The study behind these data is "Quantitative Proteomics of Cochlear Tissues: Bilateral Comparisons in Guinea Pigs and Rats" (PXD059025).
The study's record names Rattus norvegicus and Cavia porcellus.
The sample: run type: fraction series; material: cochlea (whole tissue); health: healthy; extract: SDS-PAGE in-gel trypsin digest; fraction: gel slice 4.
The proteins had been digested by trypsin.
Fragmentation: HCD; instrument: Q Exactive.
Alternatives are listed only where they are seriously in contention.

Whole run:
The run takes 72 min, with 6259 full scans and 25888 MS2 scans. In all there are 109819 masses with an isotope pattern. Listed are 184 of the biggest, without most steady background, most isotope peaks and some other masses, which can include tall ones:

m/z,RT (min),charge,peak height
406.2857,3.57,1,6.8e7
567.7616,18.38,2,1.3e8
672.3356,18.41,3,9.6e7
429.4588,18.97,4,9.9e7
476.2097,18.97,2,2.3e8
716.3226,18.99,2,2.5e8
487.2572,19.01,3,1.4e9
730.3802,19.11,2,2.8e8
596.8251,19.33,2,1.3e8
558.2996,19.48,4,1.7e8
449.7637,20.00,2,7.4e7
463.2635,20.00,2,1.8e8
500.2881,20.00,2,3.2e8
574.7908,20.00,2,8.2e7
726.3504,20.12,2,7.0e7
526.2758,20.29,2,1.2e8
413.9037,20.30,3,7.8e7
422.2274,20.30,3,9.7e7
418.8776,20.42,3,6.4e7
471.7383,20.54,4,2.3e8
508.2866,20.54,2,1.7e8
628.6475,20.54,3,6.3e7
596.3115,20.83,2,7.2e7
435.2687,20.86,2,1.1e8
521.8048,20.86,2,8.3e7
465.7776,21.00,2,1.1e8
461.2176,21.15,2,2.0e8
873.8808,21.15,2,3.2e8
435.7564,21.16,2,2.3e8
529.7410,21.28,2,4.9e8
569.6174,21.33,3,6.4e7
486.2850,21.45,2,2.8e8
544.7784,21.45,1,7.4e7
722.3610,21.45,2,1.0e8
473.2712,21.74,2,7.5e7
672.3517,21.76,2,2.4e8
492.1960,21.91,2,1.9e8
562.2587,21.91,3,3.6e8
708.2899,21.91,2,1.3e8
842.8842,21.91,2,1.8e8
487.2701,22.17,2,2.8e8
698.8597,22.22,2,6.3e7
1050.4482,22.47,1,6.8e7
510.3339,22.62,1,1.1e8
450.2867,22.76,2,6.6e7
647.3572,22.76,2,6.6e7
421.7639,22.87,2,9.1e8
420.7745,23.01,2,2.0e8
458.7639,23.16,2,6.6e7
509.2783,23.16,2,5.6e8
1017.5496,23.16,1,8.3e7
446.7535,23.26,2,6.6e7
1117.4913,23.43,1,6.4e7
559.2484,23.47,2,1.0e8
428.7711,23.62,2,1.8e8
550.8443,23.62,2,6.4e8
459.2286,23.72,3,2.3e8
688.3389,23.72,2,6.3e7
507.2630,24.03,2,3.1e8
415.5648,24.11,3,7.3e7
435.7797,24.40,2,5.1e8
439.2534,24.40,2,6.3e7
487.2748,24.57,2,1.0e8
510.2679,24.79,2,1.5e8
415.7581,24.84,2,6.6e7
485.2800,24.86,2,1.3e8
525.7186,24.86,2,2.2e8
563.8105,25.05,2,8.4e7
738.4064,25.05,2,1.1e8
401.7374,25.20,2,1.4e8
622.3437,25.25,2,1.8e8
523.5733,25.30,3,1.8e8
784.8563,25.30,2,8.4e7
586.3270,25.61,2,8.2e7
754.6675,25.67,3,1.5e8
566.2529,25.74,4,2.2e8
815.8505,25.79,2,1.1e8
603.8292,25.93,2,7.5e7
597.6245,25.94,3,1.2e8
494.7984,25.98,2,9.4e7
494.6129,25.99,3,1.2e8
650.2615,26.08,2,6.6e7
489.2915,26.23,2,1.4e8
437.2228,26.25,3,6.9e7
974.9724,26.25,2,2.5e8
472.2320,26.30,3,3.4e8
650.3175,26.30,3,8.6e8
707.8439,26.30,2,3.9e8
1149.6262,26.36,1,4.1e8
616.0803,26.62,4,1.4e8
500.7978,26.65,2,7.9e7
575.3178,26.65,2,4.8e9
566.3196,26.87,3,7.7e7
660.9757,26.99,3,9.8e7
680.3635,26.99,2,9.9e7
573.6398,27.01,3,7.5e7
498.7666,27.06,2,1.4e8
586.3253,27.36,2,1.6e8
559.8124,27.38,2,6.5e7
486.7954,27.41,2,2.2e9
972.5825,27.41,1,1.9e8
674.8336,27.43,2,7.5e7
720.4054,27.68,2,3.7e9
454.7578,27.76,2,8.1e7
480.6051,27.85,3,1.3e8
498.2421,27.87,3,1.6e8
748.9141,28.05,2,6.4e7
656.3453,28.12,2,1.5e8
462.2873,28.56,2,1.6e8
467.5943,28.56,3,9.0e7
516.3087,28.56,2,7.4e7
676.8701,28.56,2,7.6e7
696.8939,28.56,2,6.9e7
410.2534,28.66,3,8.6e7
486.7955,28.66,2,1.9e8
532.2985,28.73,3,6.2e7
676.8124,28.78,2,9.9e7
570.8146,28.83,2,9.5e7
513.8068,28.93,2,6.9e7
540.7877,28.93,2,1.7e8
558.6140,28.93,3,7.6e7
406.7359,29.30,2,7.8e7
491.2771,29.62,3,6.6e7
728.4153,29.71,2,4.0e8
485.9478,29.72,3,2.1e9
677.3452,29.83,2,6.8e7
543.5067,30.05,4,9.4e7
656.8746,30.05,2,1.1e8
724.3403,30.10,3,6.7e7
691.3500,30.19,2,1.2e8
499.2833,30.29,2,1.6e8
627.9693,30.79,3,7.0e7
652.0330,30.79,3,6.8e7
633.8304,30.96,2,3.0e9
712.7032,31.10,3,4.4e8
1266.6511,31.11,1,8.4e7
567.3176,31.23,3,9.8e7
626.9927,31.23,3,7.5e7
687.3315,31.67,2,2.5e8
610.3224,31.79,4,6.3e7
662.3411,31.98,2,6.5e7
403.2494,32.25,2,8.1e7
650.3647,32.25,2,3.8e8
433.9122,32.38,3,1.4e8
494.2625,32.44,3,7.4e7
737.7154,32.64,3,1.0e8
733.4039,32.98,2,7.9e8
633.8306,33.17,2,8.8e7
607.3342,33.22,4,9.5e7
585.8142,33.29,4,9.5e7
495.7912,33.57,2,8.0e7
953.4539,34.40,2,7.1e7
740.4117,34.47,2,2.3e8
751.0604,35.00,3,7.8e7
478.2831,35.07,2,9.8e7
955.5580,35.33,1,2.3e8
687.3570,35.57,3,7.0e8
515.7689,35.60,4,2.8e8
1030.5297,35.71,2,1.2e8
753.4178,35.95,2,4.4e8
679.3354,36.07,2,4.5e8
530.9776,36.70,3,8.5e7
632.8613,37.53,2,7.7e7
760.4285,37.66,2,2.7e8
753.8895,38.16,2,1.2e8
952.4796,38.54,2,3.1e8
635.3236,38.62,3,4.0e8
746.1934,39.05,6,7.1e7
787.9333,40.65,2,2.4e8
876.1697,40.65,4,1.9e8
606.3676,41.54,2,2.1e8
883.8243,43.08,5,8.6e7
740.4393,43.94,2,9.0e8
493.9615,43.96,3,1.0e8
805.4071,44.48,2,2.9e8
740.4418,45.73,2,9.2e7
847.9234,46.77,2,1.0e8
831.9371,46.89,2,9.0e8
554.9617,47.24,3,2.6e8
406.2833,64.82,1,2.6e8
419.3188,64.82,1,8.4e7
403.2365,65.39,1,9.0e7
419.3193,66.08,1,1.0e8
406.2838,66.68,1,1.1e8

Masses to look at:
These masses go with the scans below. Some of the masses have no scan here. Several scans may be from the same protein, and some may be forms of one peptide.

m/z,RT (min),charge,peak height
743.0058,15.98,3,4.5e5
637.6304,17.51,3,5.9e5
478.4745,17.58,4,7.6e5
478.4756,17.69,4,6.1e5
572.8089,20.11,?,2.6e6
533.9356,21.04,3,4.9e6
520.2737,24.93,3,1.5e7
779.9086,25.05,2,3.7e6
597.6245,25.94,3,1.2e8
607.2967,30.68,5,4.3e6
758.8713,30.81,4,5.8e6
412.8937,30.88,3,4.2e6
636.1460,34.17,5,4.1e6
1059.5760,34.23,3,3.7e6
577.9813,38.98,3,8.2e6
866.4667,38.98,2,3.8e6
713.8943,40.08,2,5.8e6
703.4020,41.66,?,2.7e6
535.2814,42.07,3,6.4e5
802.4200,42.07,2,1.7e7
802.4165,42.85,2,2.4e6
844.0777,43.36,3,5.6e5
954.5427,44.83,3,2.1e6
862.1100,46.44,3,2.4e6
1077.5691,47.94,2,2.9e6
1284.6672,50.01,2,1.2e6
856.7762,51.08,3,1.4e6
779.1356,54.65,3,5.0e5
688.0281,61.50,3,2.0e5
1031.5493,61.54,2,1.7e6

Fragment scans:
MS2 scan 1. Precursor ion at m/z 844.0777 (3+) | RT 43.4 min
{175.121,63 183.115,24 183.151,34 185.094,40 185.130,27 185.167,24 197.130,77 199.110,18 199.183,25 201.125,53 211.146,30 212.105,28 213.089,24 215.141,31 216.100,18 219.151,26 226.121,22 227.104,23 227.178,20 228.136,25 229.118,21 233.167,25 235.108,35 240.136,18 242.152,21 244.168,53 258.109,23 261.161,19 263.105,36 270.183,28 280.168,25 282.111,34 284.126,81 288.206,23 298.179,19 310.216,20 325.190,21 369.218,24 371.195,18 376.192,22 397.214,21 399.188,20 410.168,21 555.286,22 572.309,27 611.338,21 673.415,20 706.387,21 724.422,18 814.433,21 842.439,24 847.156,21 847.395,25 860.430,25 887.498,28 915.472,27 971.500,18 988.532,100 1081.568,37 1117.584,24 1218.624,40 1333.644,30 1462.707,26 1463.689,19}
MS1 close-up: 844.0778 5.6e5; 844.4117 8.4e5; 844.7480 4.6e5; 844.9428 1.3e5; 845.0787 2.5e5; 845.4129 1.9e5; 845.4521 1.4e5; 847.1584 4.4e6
Peak labels:
y(5)	572.31
y(8) +PYR	988.53
y(9) +E	1117.58
y(10) +T	1218.62
y(11) +D	1333.64
y(12) +E	1462.71
b(4)	399.19
y(5)-NH3	555.29
y(8)-NH3	971.50
b(3)-H2O	282.11
a(4)	371.20
Best hit: DSPVLFDFFEDTEPYRPQAEK
Reliability: 0.90

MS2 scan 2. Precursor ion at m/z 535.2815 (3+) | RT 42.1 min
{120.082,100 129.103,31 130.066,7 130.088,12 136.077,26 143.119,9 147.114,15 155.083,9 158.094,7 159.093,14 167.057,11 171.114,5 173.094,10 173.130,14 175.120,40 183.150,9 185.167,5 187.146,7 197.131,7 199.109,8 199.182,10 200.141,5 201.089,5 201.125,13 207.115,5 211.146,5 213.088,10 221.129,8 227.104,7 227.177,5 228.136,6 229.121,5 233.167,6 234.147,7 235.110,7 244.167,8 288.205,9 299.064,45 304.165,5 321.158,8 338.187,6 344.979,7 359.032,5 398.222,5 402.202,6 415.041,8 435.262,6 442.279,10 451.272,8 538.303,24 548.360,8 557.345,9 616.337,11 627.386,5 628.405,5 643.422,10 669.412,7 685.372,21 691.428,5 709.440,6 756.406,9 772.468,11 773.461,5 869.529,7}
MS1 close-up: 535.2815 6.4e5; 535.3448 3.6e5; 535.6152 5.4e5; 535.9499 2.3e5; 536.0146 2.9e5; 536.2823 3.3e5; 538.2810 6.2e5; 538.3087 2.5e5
Peak labels:
y(1) +R	175.12
y(2) +Y	338.19
y(3) +L	451.27
y(4) +S	538.30
y(5) +F	685.37
y(6) +A	756.41
b(2) +IS	201.13
b(4) +SN	402.20
y(1)-NH3	158.09
y(2)-NH3	321.16
a(2)	173.13
imm(F)	120.08
imm(Y)	136.08
Best hit: ISSNLADFAFSLYR
Reliability: 0.99

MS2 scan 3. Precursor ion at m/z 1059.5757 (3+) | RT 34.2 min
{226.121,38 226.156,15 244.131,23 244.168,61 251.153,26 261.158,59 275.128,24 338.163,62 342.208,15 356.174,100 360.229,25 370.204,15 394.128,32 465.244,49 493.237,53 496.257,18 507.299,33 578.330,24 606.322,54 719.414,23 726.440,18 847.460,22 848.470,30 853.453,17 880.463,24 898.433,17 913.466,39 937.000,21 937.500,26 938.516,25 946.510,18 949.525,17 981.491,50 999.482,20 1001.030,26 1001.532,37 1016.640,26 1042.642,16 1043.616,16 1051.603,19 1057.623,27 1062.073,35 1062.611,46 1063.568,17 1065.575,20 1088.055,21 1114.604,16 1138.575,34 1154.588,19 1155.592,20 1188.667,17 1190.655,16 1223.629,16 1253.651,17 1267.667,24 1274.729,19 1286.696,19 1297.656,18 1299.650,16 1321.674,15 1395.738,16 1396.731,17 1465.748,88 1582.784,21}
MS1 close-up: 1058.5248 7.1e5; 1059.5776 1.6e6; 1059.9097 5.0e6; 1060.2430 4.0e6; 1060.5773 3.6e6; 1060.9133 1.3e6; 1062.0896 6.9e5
Peak labels:
y(2) +NK	261.16
y(3) +V	360.23
y(4) +F	507.30
y(8)	848.47
y(9) +T	949.53
y(10) +N	1063.57
y(18)^2	1001.53
b(3) +AFH	356.17
b(4) +H	493.24
b(5) +L	606.32
b(6) +L	719.41
b(7) +Q	847.46
b(15)^2	880.46
b(16)^2 +L	937.00
b(17)^2 +Q	1001.03
b(19)^2 +LN	1114.60
y(2)-NH3	244.13
y(12)-H2O	1286.70
b(3)-H2O	338.16
a(4)	465.24
a(5)	578.33
b(16)^2 13C	937.50
Best hit: AFHHLLQTLNRPDSELQLNTGNGLFVNK
Reliability: 0.99

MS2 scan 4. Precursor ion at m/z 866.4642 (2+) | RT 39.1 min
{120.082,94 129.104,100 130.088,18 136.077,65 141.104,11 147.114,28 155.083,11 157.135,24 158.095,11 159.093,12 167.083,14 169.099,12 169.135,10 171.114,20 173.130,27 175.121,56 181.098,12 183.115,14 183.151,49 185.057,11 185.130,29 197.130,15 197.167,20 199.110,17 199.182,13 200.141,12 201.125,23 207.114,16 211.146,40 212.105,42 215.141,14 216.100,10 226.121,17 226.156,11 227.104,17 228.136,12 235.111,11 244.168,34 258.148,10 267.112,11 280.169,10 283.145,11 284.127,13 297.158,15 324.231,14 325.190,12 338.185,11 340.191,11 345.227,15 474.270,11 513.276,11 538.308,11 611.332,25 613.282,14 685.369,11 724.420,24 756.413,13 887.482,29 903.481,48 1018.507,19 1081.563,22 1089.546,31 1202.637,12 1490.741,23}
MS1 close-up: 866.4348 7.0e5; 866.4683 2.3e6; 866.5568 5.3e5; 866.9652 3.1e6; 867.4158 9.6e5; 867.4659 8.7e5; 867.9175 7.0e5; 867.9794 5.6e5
Relative to scan 2, this peptide measures about 128.09 Da heavier. Recurring here: that scan's y(1), y(2), y(4), y(5) and y(6).
Peak labels:
y(1) +R	175.12
y(2) +Y	338.19
y(4) +SL	538.31
y(5) +F	685.37
y(6) +A	756.41
y(7) +F	903.48
y(8) +D	1018.51
y(9) +A	1089.55
y(10) +L	1202.64
y(13) +SSN	1490.74
y(1)-NH3	158.10
b(5)-NH3	513.28
imm(F)	120.08
imm(Y)	136.08
Best hit: KISSNLADFAFSLYR
Reliability: 0.99

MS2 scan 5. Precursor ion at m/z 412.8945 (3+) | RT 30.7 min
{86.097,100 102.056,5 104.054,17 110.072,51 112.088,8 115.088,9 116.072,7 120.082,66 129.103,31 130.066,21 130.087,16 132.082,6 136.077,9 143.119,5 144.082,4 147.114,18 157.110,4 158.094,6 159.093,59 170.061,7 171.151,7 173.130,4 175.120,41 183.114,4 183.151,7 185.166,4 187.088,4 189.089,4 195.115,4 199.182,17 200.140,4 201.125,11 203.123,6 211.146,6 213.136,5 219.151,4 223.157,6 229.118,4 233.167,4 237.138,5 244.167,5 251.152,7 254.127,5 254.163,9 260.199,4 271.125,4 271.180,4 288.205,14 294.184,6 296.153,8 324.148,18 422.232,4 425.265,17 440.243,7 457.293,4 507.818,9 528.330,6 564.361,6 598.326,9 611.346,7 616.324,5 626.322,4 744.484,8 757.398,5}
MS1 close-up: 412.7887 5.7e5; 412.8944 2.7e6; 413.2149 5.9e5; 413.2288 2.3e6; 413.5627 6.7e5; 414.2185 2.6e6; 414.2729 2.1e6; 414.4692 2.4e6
Peak labels:
y(1) +R	175.12
y(2) +L	288.21
y(3) +H	425.27
y(3)^2	213.14
y(4) +W	611.35
b(2) +RP	254.16
b(3) +W	440.24
b(4) +W	626.32
y(1)-H2O	157.11
y(1)-NH3	158.09
y(2)-NH3	271.18
b(2)-NH3	237.14
b(3)-H2O	422.23
a(4)	598.33
internal HL-CO	223.16
internal HL	251.15
internal WH-CO	296.15
internal WH	324.15
imm(L/I)	86.10
imm(H)	110.07
imm(R-NH3)	112.09
imm(W)	159.09
Best hit: RPWWWHLR
Reliability: 0.99

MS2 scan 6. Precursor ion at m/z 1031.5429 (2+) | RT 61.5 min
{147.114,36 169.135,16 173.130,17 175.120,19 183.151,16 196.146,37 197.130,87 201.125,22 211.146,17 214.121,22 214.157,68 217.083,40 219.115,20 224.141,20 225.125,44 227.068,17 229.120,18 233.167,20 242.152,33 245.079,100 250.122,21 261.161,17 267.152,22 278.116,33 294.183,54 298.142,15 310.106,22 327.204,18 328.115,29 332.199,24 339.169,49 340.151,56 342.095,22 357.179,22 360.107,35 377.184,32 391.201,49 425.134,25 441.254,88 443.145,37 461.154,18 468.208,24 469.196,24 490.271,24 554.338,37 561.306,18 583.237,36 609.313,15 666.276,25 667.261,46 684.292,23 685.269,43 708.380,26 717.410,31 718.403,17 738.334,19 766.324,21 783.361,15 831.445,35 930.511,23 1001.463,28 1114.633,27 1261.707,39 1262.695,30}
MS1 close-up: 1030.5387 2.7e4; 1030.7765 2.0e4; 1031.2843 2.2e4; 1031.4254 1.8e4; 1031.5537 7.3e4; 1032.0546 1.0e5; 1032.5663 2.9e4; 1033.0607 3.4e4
Peak labels:
y(1) +K	147.11
y(2) +F	294.18
y(3) +F	441.25
y(4) +I	554.34
y(6) +NY	831.45
y(7) +V	930.51
y(9) +AL	1114.63
y(10) +F	1261.71
b(2) +QL	242.15
b(3) +D	357.18
b(2)-H2O	224.14
b(2)-NH3	225.13
b(3)-H2O	339.17
b(3)-NH3	340.15
b(4)-H2O	468.21
b(4)-NH3	469.20
b(5)-H2O	583.24
b(6)-H2O	684.29
b(6)-NH3	685.27
b(7)-H2O	783.36
b(9)-H2O	1001.46
a(2)	214.16
internal TV-CO	173.13
internal TV	201.13
internal VN	214.12
internal DT	217.08
internal FA	219.12
internal DE-H2O	227.07
internal LD	229.12
internal IF-CO	233.17
internal DE	245.08
internal NY-CO	250.12
internal IF	261.16
internal NY	278.12
internal LVN	327.20
internal FAL	332.20
internal DED-H2O	342.10
internal DED	360.11
internal VNY	377.18
internal NYI	391.20
internal DEDT	461.15
internal LVNY	490.27
Best hit: QLDEDTVFALVNYIFFK
Reliability: 0.99

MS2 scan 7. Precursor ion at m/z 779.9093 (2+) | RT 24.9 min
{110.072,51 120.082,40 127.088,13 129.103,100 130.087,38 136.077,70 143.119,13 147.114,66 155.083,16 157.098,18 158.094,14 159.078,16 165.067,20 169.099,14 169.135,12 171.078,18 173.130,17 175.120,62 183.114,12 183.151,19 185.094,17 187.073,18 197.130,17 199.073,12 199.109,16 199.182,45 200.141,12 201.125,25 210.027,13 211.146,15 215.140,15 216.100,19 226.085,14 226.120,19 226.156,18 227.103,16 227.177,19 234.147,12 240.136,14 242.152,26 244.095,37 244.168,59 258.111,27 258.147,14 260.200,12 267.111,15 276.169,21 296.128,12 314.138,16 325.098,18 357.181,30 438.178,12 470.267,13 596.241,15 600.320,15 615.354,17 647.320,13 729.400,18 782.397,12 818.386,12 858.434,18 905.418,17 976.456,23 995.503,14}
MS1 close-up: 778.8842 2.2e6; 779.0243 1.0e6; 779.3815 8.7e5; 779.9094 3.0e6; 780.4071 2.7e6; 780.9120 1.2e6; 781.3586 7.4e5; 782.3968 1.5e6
Peak labels:
y(1) +K	147.11
y(2) +S	234.15
y(5) +HEF	647.32
y(7) +GN	818.39
y(8) +S	905.42
y(9) +A	976.46
b(2) +IL	227.18
b(4) +QD	470.27
y(1)-H2O	129.10
y(1)-NH3	130.09
a(2)	199.18
internal ASG	216.10
internal LQD	357.18
internal GNHE	438.18
imm(H)	110.07
imm(F)	120.08
Best hit: ILQDIASGNHEFSK
Reliability: 0.99

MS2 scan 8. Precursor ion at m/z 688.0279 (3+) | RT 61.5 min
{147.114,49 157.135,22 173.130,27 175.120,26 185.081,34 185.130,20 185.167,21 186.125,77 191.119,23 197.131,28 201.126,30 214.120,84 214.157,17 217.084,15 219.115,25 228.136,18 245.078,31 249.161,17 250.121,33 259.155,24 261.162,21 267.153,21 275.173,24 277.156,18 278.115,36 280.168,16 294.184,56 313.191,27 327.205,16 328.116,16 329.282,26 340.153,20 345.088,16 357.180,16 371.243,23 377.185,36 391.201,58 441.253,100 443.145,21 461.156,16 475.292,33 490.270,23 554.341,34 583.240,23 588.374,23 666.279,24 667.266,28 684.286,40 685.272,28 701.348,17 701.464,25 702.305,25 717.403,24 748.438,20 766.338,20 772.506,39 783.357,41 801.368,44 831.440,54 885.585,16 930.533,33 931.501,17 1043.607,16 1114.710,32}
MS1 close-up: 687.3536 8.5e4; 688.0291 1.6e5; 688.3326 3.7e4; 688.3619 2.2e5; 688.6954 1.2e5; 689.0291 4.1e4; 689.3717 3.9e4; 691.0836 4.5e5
Same neutral mass as scan 6, in a different charge state and at about the same time. The peaks in common include that scan's b(3), y(1), y(2), y(3), y(4) and y(6).
Peak labels:
y(1) +K	147.11
y(2) +F	294.18
y(3) +F	441.25
y(4) +I	554.34
y(5) +Y	717.40
y(6) +N	831.44
y(8) +LV	1043.61
b(3) +QLD	357.18
b(6) +EDT	702.31
b(7) +V	801.37
y(2)-NH3	277.16
b(3)-NH3	340.15
b(5)-H2O	583.24
b(6)-H2O	684.29
b(6)-NH3	685.27
b(7)-H2O	783.36
a(2)	214.16
internal LVN	327.21
internal VNY	377.19
internal NYI	391.20
internal DEDT	461.16
internal LVNY	490.27
Best hit: QLDEDTVFALVNYIFFK
Reliability: 0.99

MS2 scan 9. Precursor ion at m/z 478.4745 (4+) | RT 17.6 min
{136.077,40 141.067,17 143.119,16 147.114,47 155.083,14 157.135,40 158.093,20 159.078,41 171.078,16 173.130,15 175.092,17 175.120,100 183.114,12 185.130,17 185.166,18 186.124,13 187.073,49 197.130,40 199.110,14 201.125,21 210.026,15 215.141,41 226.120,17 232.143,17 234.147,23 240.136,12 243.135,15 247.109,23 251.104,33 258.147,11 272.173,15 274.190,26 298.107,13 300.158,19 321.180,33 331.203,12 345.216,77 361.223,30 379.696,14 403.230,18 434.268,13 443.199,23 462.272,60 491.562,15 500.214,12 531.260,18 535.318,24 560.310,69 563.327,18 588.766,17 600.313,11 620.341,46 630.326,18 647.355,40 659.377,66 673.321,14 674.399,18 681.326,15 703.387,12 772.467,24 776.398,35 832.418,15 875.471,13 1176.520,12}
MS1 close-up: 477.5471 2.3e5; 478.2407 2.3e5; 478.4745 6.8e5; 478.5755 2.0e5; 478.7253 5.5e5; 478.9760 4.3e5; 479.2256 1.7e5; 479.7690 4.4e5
Peak labels:
y(1) +R	175.12
y(2) +G	232.14
y(6)	647.36
y(8) +LD	875.47
b(2) +SA	159.08
y(1)-NH3	158.09
y(6)-NH3	630.33
b(2)-H2O	141.07
Best hit: SAC(cam)DTVDTWLDDTAKGR
Reliability: 0.90

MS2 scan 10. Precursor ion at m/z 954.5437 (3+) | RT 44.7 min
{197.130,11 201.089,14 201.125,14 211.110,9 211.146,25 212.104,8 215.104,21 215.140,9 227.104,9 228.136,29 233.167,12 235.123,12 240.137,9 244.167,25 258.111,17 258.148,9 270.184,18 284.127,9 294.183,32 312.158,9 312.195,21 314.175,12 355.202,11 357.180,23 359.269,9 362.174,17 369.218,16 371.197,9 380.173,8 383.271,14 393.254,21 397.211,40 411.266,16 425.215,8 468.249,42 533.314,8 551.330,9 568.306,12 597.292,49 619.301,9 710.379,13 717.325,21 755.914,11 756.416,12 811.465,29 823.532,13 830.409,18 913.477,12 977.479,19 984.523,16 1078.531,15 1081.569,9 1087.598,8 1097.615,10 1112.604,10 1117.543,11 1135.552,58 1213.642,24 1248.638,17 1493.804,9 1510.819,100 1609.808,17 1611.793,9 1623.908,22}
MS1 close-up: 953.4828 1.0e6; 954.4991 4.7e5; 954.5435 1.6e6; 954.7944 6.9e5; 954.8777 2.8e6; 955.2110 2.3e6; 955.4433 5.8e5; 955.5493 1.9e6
Peak labels:
y(9)	1112.60
y(10) +T	1213.64
y(13) +PTV	1510.82
y(13)^2	755.91
y(14) +L	1623.91
b(2) +VQ	228.14
b(3) +E	357.18
y(13)-NH3	1493.80
b(2)-NH3	211.11
internal PLT-H2O	294.18
internal PLT	312.20
internal LSAP	369.22
internal QEL	371.20
internal PLTV	411.27
y(13)^2 13C	756.42
Best hit: VQELSLSAPLTVLPTVTC(cam)EHTIAILR
Reliability: 0.60
Alternative assignments: anything else (confidence 0.40)

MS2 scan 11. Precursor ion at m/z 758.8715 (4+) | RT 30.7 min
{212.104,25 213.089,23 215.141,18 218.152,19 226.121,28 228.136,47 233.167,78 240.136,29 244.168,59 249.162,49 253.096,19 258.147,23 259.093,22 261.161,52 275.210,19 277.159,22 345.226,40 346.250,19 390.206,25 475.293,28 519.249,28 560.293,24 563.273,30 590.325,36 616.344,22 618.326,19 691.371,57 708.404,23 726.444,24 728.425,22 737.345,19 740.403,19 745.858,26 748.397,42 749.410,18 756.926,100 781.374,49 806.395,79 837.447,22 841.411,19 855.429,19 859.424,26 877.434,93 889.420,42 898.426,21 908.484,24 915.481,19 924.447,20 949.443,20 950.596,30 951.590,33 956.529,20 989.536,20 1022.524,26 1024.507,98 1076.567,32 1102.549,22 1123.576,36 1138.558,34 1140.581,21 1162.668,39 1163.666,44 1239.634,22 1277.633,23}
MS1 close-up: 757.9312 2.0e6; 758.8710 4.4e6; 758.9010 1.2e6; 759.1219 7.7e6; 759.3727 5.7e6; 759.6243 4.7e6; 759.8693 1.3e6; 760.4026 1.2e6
Peak labels:
y(2) +KK	275.21
y(3) +A	346.25
y(4) +E	475.29
y(6) +SE	691.37
y(7) +D	806.40
y(8) +A	877.43
y(9) +F	1024.51
y(10) +N	1138.56
b(2) +FL	261.16
b(3) +E	390.21
b(4) +E	519.25
b(5) +V	618.33
b(12)^2	745.86
b(13)^2 +A	781.37
b(15)^2 +FS	898.43
y(8)-H2O	859.42
b(12)-NH3^2	737.35
b(15)-H2O^2	889.42
a(2)	233.17
a(5)	590.33
Best hit: FLEEVKNNYHSEAFSVNFADSEEAKK
Reliability: 0.99

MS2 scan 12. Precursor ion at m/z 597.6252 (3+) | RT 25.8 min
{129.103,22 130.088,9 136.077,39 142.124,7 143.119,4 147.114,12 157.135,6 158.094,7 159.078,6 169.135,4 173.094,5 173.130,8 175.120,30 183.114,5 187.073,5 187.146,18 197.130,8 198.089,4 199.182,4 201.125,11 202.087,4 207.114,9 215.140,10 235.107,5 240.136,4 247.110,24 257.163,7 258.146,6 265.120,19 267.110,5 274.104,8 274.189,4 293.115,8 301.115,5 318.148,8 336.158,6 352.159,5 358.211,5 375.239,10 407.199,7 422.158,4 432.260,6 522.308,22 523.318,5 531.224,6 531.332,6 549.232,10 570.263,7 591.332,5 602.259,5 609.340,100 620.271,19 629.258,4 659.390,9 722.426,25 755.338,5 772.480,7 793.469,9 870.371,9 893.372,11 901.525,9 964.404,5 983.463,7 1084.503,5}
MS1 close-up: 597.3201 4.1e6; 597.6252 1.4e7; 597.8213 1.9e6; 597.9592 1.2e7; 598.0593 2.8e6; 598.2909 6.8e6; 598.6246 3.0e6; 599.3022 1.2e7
Peak labels:
y(1) +K	147.11
b(2) +GE	187.07
b(9)	870.37
b(10) +I	983.46
b(11) +T	1084.50
y(1)-H2O	129.10
y(1)-NH3	130.09
a(2)	159.08
imm(Y)	136.08
Best hit: GEGYGTSAFITQERM(ox)K
Reliability: 0.50
Alternative assignments: ESGEKMAHM(ox)EKELQK (confidence 0.10); anything else (confidence 0.40)

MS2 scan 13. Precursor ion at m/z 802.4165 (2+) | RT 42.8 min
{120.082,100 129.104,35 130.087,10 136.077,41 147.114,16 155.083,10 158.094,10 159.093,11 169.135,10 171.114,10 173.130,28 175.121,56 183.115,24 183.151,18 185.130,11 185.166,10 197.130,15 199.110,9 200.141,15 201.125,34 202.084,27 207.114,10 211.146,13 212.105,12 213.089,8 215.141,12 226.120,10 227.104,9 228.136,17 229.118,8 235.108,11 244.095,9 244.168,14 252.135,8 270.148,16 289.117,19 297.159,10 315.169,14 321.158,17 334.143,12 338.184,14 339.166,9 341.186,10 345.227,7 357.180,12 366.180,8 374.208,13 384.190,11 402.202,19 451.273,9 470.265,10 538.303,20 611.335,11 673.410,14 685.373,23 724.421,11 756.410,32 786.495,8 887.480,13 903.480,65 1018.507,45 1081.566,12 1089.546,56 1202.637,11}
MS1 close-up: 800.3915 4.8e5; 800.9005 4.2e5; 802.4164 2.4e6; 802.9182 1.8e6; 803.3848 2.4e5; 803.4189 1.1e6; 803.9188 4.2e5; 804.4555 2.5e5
Same neutral mass as scan 2, in a different charge state. Recurring here: that scan's b(2), b(4), y(1), y(2), y(3), y(4), y(5) and y(6).
Peak labels:
y(1) +R	175.12
y(2) +Y	338.18
y(3) +L	451.27
y(4) +S	538.30
y(5) +F	685.37
y(6) +A	756.41
y(7) +F	903.48
y(8) +D	1018.51
y(9) +A	1089.55
y(10) +L	1202.64
b(2) +IS	201.13
b(4) +SN	402.20
y(1)-NH3	158.09
y(2)-NH3	321.16
b(2)-H2O	183.12
b(3)-H2O	270.15
b(4)-H2O	384.19
a(2)	173.13
a(4)	374.21
internal LA	185.13
internal NL-CO	200.14
internal SN	202.08
internal FS-CO	207.11
internal NL	228.14
internal FS	235.11
internal SSN	289.12
internal SNL-H2O	297.16
internal SNL	315.17
internal ADF	334.14
imm(F)	120.08
imm(Y)	136.08
Best hit: ISSNLADFAFSLYR
Reliability: 0.99

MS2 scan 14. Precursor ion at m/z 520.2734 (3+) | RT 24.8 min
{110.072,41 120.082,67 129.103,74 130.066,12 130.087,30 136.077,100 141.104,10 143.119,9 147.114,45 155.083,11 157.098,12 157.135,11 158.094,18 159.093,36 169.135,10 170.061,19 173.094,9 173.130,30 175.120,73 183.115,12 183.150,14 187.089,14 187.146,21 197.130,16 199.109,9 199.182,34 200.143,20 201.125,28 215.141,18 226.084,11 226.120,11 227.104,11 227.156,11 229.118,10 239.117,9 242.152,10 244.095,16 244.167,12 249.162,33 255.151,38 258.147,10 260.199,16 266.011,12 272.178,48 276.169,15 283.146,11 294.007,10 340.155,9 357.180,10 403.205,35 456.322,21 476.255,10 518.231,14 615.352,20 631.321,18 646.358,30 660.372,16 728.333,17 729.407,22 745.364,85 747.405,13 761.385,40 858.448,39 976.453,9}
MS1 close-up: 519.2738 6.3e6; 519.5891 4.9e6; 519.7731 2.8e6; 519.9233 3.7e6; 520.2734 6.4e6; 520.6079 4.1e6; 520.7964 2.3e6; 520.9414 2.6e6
Peak labels:
y(1) +K	147.11
y(9)	976.45
y(1)-H2O	129.10
y(1)-NH3	130.09
a(2)	199.18
imm(H)	110.07
imm(F)	120.08
Best hit: ILQDIASGNHEFSK
Reliability: 0.60
Alternative assignments: anything else (confidence 0.40)

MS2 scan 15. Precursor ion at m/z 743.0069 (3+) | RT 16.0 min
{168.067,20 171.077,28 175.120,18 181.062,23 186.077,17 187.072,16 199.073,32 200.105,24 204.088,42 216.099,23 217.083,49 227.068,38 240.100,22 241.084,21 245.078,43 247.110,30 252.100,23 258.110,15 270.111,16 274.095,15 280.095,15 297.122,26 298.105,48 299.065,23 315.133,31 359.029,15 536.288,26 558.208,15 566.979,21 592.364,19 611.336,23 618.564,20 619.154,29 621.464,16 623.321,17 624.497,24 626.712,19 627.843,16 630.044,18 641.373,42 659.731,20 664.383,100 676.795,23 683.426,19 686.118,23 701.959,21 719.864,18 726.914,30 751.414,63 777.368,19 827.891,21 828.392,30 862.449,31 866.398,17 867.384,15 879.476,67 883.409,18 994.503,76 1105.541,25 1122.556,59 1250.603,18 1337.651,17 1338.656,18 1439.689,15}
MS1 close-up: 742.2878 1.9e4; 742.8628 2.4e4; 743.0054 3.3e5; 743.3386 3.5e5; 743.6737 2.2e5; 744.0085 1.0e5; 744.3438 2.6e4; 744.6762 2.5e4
Peak labels:
y(5)	664.38
y(6) +S	751.41
y(7) +Q	879.48
y(8) +D	994.50
y(9) +Q	1122.56
y(11) +SQ	1337.65
y(13)^2 +DT	777.37
y(14)^2 +T	827.89
b(2) +ED	245.08
y(7)-NH3	862.45
y(9)-NH3	1105.54
y(15)-H2O^2	883.41
b(2)-H2O	227.07
b(3)-H2O	298.11
a(2)	217.08
internal DA	187.07
internal AQ	200.11
internal SQ	216.10
internal QE-H2O	240.10
internal QE	258.11
internal DAQ	315.13
y(14)^2 13C	828.39
y(11) 13C	1338.66
Best hit: EDAQETDTSQQDQSPTYRK
Reliability: 0.99

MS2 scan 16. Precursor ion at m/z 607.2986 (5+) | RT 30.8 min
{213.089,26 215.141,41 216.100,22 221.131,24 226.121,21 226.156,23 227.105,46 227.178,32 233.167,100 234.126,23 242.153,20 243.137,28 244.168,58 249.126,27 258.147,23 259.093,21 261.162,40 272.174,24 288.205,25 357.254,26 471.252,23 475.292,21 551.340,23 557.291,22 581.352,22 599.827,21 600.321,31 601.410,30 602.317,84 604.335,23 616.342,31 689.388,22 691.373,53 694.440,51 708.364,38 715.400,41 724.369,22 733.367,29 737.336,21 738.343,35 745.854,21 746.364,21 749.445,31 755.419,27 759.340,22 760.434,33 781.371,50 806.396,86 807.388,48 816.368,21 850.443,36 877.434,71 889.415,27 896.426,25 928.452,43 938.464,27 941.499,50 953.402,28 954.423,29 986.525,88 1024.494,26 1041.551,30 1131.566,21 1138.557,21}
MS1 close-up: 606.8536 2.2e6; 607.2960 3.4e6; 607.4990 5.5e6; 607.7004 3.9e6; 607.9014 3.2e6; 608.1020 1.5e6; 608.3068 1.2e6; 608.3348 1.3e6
The same neutral mass as scan 11, in a different charge state and at about the same time. The peaks in common include that scan's b(12)^2, b(13)^2, y(4), y(6), y(7), y(8), y(9) and y(10).
Peak labels:
y(4)	475.29
y(5) +E	604.34
y(6) +S	691.37
y(7) +D	806.40
y(8) +A	877.43
y(9) +F	1024.49
y(10) +N	1138.56
b(2) +FL	261.16
b(12)^2	745.85
b(13)^2 +A	781.37
b(12)-NH3^2	737.34
b(15)-H2O^2	889.42
a(2)	233.17
internal LEEV	471.25
Best hit: FLEEVKNNYHSEAFSVNFADSEEAKK
Reliability: 0.90

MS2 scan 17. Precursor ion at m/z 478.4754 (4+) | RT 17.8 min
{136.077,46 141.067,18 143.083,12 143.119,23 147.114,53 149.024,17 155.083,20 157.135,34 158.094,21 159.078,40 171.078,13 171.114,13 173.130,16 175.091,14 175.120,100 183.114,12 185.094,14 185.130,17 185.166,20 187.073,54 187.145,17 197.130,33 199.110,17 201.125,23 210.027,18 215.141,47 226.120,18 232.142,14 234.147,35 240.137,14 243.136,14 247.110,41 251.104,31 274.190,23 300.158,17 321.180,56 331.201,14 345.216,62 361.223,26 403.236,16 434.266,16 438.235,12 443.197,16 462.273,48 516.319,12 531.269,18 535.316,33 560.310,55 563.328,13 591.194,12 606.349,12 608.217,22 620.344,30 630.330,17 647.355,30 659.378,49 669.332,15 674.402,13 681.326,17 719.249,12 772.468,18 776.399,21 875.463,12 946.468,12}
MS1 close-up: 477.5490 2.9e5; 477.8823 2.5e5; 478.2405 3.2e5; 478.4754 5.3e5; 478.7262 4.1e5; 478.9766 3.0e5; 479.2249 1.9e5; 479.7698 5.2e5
Same precursor as scan 9 and at about the same time. Recurring here: that scan's b(2), y(1), y(2), y(6) and y(8).
Peak labels:
y(1) +R	175.12
y(2) +G	232.14
y(6)	647.36
y(8) +LD	875.46
y(8)^2	438.24
b(2) +SA	159.08
y(1)-NH3	158.09
y(6)-NH3	630.33
b(2)-H2O	141.07
Best hit: SAC(cam)DTVDTWLDDTAKGR
Reliability: 0.90

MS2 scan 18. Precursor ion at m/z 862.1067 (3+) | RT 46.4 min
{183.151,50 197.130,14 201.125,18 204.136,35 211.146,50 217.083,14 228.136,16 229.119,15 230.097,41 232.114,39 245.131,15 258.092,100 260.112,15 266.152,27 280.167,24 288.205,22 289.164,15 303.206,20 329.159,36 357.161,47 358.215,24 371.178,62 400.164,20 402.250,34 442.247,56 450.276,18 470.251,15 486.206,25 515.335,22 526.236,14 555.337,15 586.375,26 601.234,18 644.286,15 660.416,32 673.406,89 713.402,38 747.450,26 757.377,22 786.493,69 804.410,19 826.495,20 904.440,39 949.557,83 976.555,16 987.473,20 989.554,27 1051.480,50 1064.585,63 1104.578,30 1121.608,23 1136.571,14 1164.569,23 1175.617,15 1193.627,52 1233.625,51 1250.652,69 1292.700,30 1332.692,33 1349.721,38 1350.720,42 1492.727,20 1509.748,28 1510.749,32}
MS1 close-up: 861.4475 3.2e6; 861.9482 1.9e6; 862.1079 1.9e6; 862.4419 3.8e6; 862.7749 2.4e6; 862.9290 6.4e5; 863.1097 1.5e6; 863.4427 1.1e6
Peak labels:
y(2) +GK	204.14
y(3) +V	303.21
y(4) +F	450.28
y(6) +PL	660.42
y(7) +S	747.45
y(9) +TQ	976.56
b(3) +FDH	400.16
b(5) +PF	644.29
b(6) +I	757.38
b(7) +F	904.44
b(8) +M(ox)	1051.48
b(8)^2	526.24
b(9) +I	1164.57
y(11)-NH3	1175.62
a(9)	1136.57
Best hit: FDHPFIFM(ox)IVESETQSPLFVGK
Reliability: 0.99

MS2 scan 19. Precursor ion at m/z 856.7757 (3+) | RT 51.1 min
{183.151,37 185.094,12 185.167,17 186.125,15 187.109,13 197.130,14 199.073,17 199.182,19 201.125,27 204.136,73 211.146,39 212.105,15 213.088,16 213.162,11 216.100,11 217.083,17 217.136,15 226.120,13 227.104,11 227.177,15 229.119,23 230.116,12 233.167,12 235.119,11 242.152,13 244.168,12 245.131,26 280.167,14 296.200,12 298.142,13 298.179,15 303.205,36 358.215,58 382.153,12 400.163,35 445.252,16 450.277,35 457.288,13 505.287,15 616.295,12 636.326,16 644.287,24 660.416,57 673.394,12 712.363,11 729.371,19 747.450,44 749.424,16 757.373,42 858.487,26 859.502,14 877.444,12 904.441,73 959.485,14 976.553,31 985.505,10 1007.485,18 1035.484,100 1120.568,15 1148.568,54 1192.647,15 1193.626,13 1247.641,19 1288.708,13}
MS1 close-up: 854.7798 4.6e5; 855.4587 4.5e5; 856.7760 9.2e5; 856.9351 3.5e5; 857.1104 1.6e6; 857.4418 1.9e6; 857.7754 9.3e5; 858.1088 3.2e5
Relative to scan 18, the neutral mass is about 15.99 Da lighter. Shared peaks include scan 18's b(6), b(7), y(2), y(3), y(4), y(6), y(7) and y(9). Shifted by that mass: that scan's b(8) to 1035.48, b(9) to 1148.57.
Peak labels:
y(2) +GK	204.14
y(3) +V	303.21
y(4) +F	450.28
y(6) +PL	660.42
y(7) +S	747.45
y(9) +TQ	976.55
b(3) +FDH	400.16
b(5) +PF	644.29
b(6) +I	757.37
b(7) +F	904.44
b(8) +M	1035.48
b(9) +I	1148.57
b(10) +V	1247.64
y(2)-H2O	186.13
y(2)-NH3	187.11
y(8)-NH3	858.49
b(3)-H2O	382.15
a(5)	616.30
a(8)	1007.49
a(9)	1120.57
internal PL-CO	183.15
internal SP	185.09
internal IV-CO	185.17
internal ES-H2O	199.07
internal VE-CO	201.13
internal PL	211.15
internal TQ-H2O	212.11
internal IV	213.16
internal QS	216.10
internal ES	217.08
internal PF-CO	217.14
internal VE	229.12
internal TQ	230.12
internal HP	235.12
internal PF	245.13
internal SPL-H2O	280.17
internal SPL	298.18
internal PFI	358.22
internal SPLF	445.25
internal PFIF	505.29
internal PFIFM	636.33
Best hit: FDHPFIFMIVESETQSPLFVGK
Reliability: 0.99

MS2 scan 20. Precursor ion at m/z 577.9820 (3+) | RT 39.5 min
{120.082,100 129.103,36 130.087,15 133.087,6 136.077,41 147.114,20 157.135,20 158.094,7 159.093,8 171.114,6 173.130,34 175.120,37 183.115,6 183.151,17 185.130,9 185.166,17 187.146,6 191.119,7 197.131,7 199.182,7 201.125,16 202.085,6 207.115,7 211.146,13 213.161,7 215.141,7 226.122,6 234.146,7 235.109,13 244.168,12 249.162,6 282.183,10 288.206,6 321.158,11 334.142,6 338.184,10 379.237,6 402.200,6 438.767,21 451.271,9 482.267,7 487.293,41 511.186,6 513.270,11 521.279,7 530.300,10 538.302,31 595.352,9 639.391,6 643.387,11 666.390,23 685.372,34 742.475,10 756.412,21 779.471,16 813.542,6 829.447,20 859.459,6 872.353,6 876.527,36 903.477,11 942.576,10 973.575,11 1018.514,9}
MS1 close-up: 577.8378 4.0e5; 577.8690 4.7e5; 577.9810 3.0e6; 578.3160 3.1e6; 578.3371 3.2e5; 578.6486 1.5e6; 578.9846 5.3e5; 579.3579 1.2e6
Same neutral mass as scan 4, in a different charge state and at about the same time. The peaks in common include that scan's y(1), y(2), y(4), y(5), y(6), y(7) and y(8).
Peak labels:
y(1) +R	175.12
y(2) +Y	338.18
y(3) +L	451.27
y(4) +S	538.30
y(5) +F	685.37
y(6) +A	756.41
y(7) +F	903.48
y(8) +D	1018.51
b(5)	530.30
b(6) +L	643.39
b(8) +AD	829.45
y(1)-NH3	158.09
y(2)-NH3	321.16
y(4)-NH3	521.28
b(5)-NH3	513.27
internal LA-CO	157.14
internal IS-CO	173.13
internal IS-H2O	183.12
internal LA	185.13
internal IS	201.13
internal SN	202.09
internal FS-CO	207.12
internal FS	235.11
internal ADF	334.14
internal ISSN	402.20
imm(F)	120.08
imm(Y)	136.08
Best hit: KISSNLADFAFSLYR
Reliability: 0.99

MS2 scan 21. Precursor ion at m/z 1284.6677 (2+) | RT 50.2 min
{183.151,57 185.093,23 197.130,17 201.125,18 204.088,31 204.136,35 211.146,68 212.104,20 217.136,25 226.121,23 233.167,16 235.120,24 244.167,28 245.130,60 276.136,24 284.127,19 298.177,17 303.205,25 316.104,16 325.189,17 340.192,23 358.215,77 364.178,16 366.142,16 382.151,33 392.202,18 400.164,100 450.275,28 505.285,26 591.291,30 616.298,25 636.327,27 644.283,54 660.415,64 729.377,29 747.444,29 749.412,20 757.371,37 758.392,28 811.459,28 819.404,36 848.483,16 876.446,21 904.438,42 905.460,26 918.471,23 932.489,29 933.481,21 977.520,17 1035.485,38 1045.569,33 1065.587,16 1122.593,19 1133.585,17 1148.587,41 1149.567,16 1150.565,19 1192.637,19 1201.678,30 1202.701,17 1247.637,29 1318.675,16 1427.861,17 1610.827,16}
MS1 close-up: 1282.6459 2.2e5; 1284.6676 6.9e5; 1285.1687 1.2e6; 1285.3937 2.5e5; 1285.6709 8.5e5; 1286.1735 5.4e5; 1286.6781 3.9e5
Same neutral mass as scan 19, at another charge. Shared peaks include scan 19's b(7), b(8), b(10), y(2), y(3), y(4), y(6) and y(7).
Peak labels:
y(2) +GK	204.14
y(3) +V	303.21
y(4) +F	450.28
y(6) +PL	660.42
y(7) +S	747.44
y(11)	1192.64
b(3) +FDH	400.16
b(5) +PF	644.28
b(6) +I	757.37
b(7) +F	904.44
b(8) +M	1035.49
b(10) +IV	1247.64
b(3)-H2O	382.15
a(6)	729.38
a(7)	876.45
internal SPL	298.18
internal PFI	358.22
internal IFM	392.20
internal PFIF	505.29
internal PFIFM	636.33
internal PFIFMI	749.41
Best hit: FDHPFIFMIVESETQSPLFVGK
Reliability: 0.99

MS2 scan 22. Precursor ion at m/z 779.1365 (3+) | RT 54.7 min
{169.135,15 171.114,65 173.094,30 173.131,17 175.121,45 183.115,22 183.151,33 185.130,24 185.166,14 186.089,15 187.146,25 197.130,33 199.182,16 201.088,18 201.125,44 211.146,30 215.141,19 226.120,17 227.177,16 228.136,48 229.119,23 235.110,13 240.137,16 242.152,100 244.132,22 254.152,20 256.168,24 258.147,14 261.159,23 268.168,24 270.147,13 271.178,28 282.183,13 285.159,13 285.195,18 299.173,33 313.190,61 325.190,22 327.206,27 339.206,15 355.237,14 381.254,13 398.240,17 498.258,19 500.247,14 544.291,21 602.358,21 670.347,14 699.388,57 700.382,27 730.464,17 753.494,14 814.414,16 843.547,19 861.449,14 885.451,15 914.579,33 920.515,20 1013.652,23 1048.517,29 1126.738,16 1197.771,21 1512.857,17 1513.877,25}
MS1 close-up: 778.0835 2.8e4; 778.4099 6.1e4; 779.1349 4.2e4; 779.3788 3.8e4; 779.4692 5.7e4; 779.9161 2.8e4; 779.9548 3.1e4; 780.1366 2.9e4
Peak labels:
y(2) +NK	261.16
y(5) +DLL	602.36
y(6) +K	730.46
y(7) +L	843.55
y(8) +A	914.58
y(9) +V	1013.65
y(10) +L	1126.74
y(11) +A	1197.77
y(14) +DAE	1512.86
b(2) +AV	171.11
b(3) +A	242.15
b(4) +A	313.19
y(2)-NH3	244.13
b(11)-H2O	920.52
a(4)	285.20
internal AGG	186.09
internal GGL	228.14
internal AAI	256.17
internal IAGG	299.17
internal AAIA	327.21
internal VAAI	355.24
Best hit: AVAAIAGGLVDAEALVALKDLLNK
Reliability: 0.90

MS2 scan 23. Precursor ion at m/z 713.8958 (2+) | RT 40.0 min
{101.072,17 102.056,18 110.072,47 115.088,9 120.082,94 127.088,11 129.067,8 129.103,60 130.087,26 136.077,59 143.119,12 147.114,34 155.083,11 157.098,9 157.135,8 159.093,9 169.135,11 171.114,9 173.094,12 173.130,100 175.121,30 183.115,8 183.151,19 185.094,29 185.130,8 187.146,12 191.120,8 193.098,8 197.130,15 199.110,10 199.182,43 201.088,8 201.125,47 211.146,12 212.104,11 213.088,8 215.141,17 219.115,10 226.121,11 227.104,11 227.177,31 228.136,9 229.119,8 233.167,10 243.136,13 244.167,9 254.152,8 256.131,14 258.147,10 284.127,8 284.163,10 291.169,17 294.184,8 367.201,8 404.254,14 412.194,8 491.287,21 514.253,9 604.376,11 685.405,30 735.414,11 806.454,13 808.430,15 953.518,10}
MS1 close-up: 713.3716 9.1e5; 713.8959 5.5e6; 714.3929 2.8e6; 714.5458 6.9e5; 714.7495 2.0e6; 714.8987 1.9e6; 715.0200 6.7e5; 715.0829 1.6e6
Peak labels:
y(1) +K	147.11
y(3) +GS	291.17
y(4) +L	404.25
y(5) +S	491.29
y(6) +L	604.38
y(7) +M	735.41
y(8) +A	806.45
y(9) +F	953.52
b(2) +SI	201.13
y(1)-H2O	129.10
y(1)-NH3	130.09
b(2)-H2O	183.12
b(3)-H2O	284.16
a(2)	173.13
internal SLG	258.15
imm(F)	120.08
Best hit: SITTAFAMLSLGSK
Reliability: 0.99

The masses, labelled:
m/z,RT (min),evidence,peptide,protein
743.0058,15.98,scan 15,EDAQETDTSQQDQSPTYRK,Serpina1
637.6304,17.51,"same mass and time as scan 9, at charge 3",SAC(cam)DTVDTWLDDTAKGR,Dync1h1
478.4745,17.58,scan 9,SAC(cam)DTVDTWLDDTAKGR,Dync1h1
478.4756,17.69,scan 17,SAC(cam)DTVDTWLDDTAKGR,Dync1h1
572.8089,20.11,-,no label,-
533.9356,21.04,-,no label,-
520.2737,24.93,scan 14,ILQDIASGNHEFSK (uncertain),"Ndufs1, if the peptide is right"
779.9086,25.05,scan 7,ILQDIASGNHEFSK,Ndufs1
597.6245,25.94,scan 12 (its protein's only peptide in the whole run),GEGYGTSAFITQERM(ox)K (only a guess),"MEP1B, if the peptide is right (rests on one peptide)"
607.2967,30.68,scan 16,FLEEVKNNYHSEAFSVNFADSEEAKK,Serpina1
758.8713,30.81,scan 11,FLEEVKNNYHSEAFSVNFADSEEAKK,Serpina1
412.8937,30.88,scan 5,RPWWWHLR,Cbs
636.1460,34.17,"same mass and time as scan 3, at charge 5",AFHHLLQTLNRPDSELQLNTGNGLFVNK,Serpina1
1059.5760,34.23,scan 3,AFHHLLQTLNRPDSELQLNTGNGLFVNK,Serpina1
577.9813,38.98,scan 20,KISSNLADFAFSLYR,Serpina1
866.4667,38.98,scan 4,KISSNLADFAFSLYR,Serpina1
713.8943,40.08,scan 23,SITTAFAMLSLGSK,Serpina1
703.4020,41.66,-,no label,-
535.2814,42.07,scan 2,ISSNLADFAFSLYR,Serpina1
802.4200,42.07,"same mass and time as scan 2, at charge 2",ISSNLADFAFSLYR,Serpina1
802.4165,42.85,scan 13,ISSNLADFAFSLYR,Serpina1
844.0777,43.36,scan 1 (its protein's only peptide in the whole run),DSPVLFDFFEDTEPYRPQAEK,HRG (rests on one peptide)
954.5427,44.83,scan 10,VQELSLSAPLTVLPTVTC(cam)EHTIAILR (uncertain),"Cbs, if the peptide is right"
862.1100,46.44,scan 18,FDHPFIFM(ox)IVESETQSPLFVGK,Serpina1
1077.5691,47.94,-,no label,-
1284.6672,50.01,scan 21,FDHPFIFMIVESETQSPLFVGK,Serpina1
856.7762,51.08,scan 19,FDHPFIFMIVESETQSPLFVGK,Serpina1
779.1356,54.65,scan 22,AVAAIAGGLVDAEALVALKDLLNK,Ndufs1
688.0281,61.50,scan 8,QLDEDTVFALVNYIFFK,Serpina1
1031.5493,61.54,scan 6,QLDEDTVFALVNYIFFK,Serpina1

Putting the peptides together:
- Scans 2, 3, 4, 6, 8, 11, 13, 15, 16, 18, 19, 20, 21 and 23: 8 peptides of Alpha-1-antiproteinase (Serpina1, P17475). These scans cover residues 25-57, 74-87, 113-140, 148-173, 193-209 and 384-405 of its 411 residues.
- Scans 7 and 22: 2 peptides of NADH-ubiquinone oxidoreductase 75 kDa subunit, mitochondrial (Ndufs1, Q66HF1). These scans cover residues 337-360 and 451-464 of its 727 residues. Scan 14 may belong here too.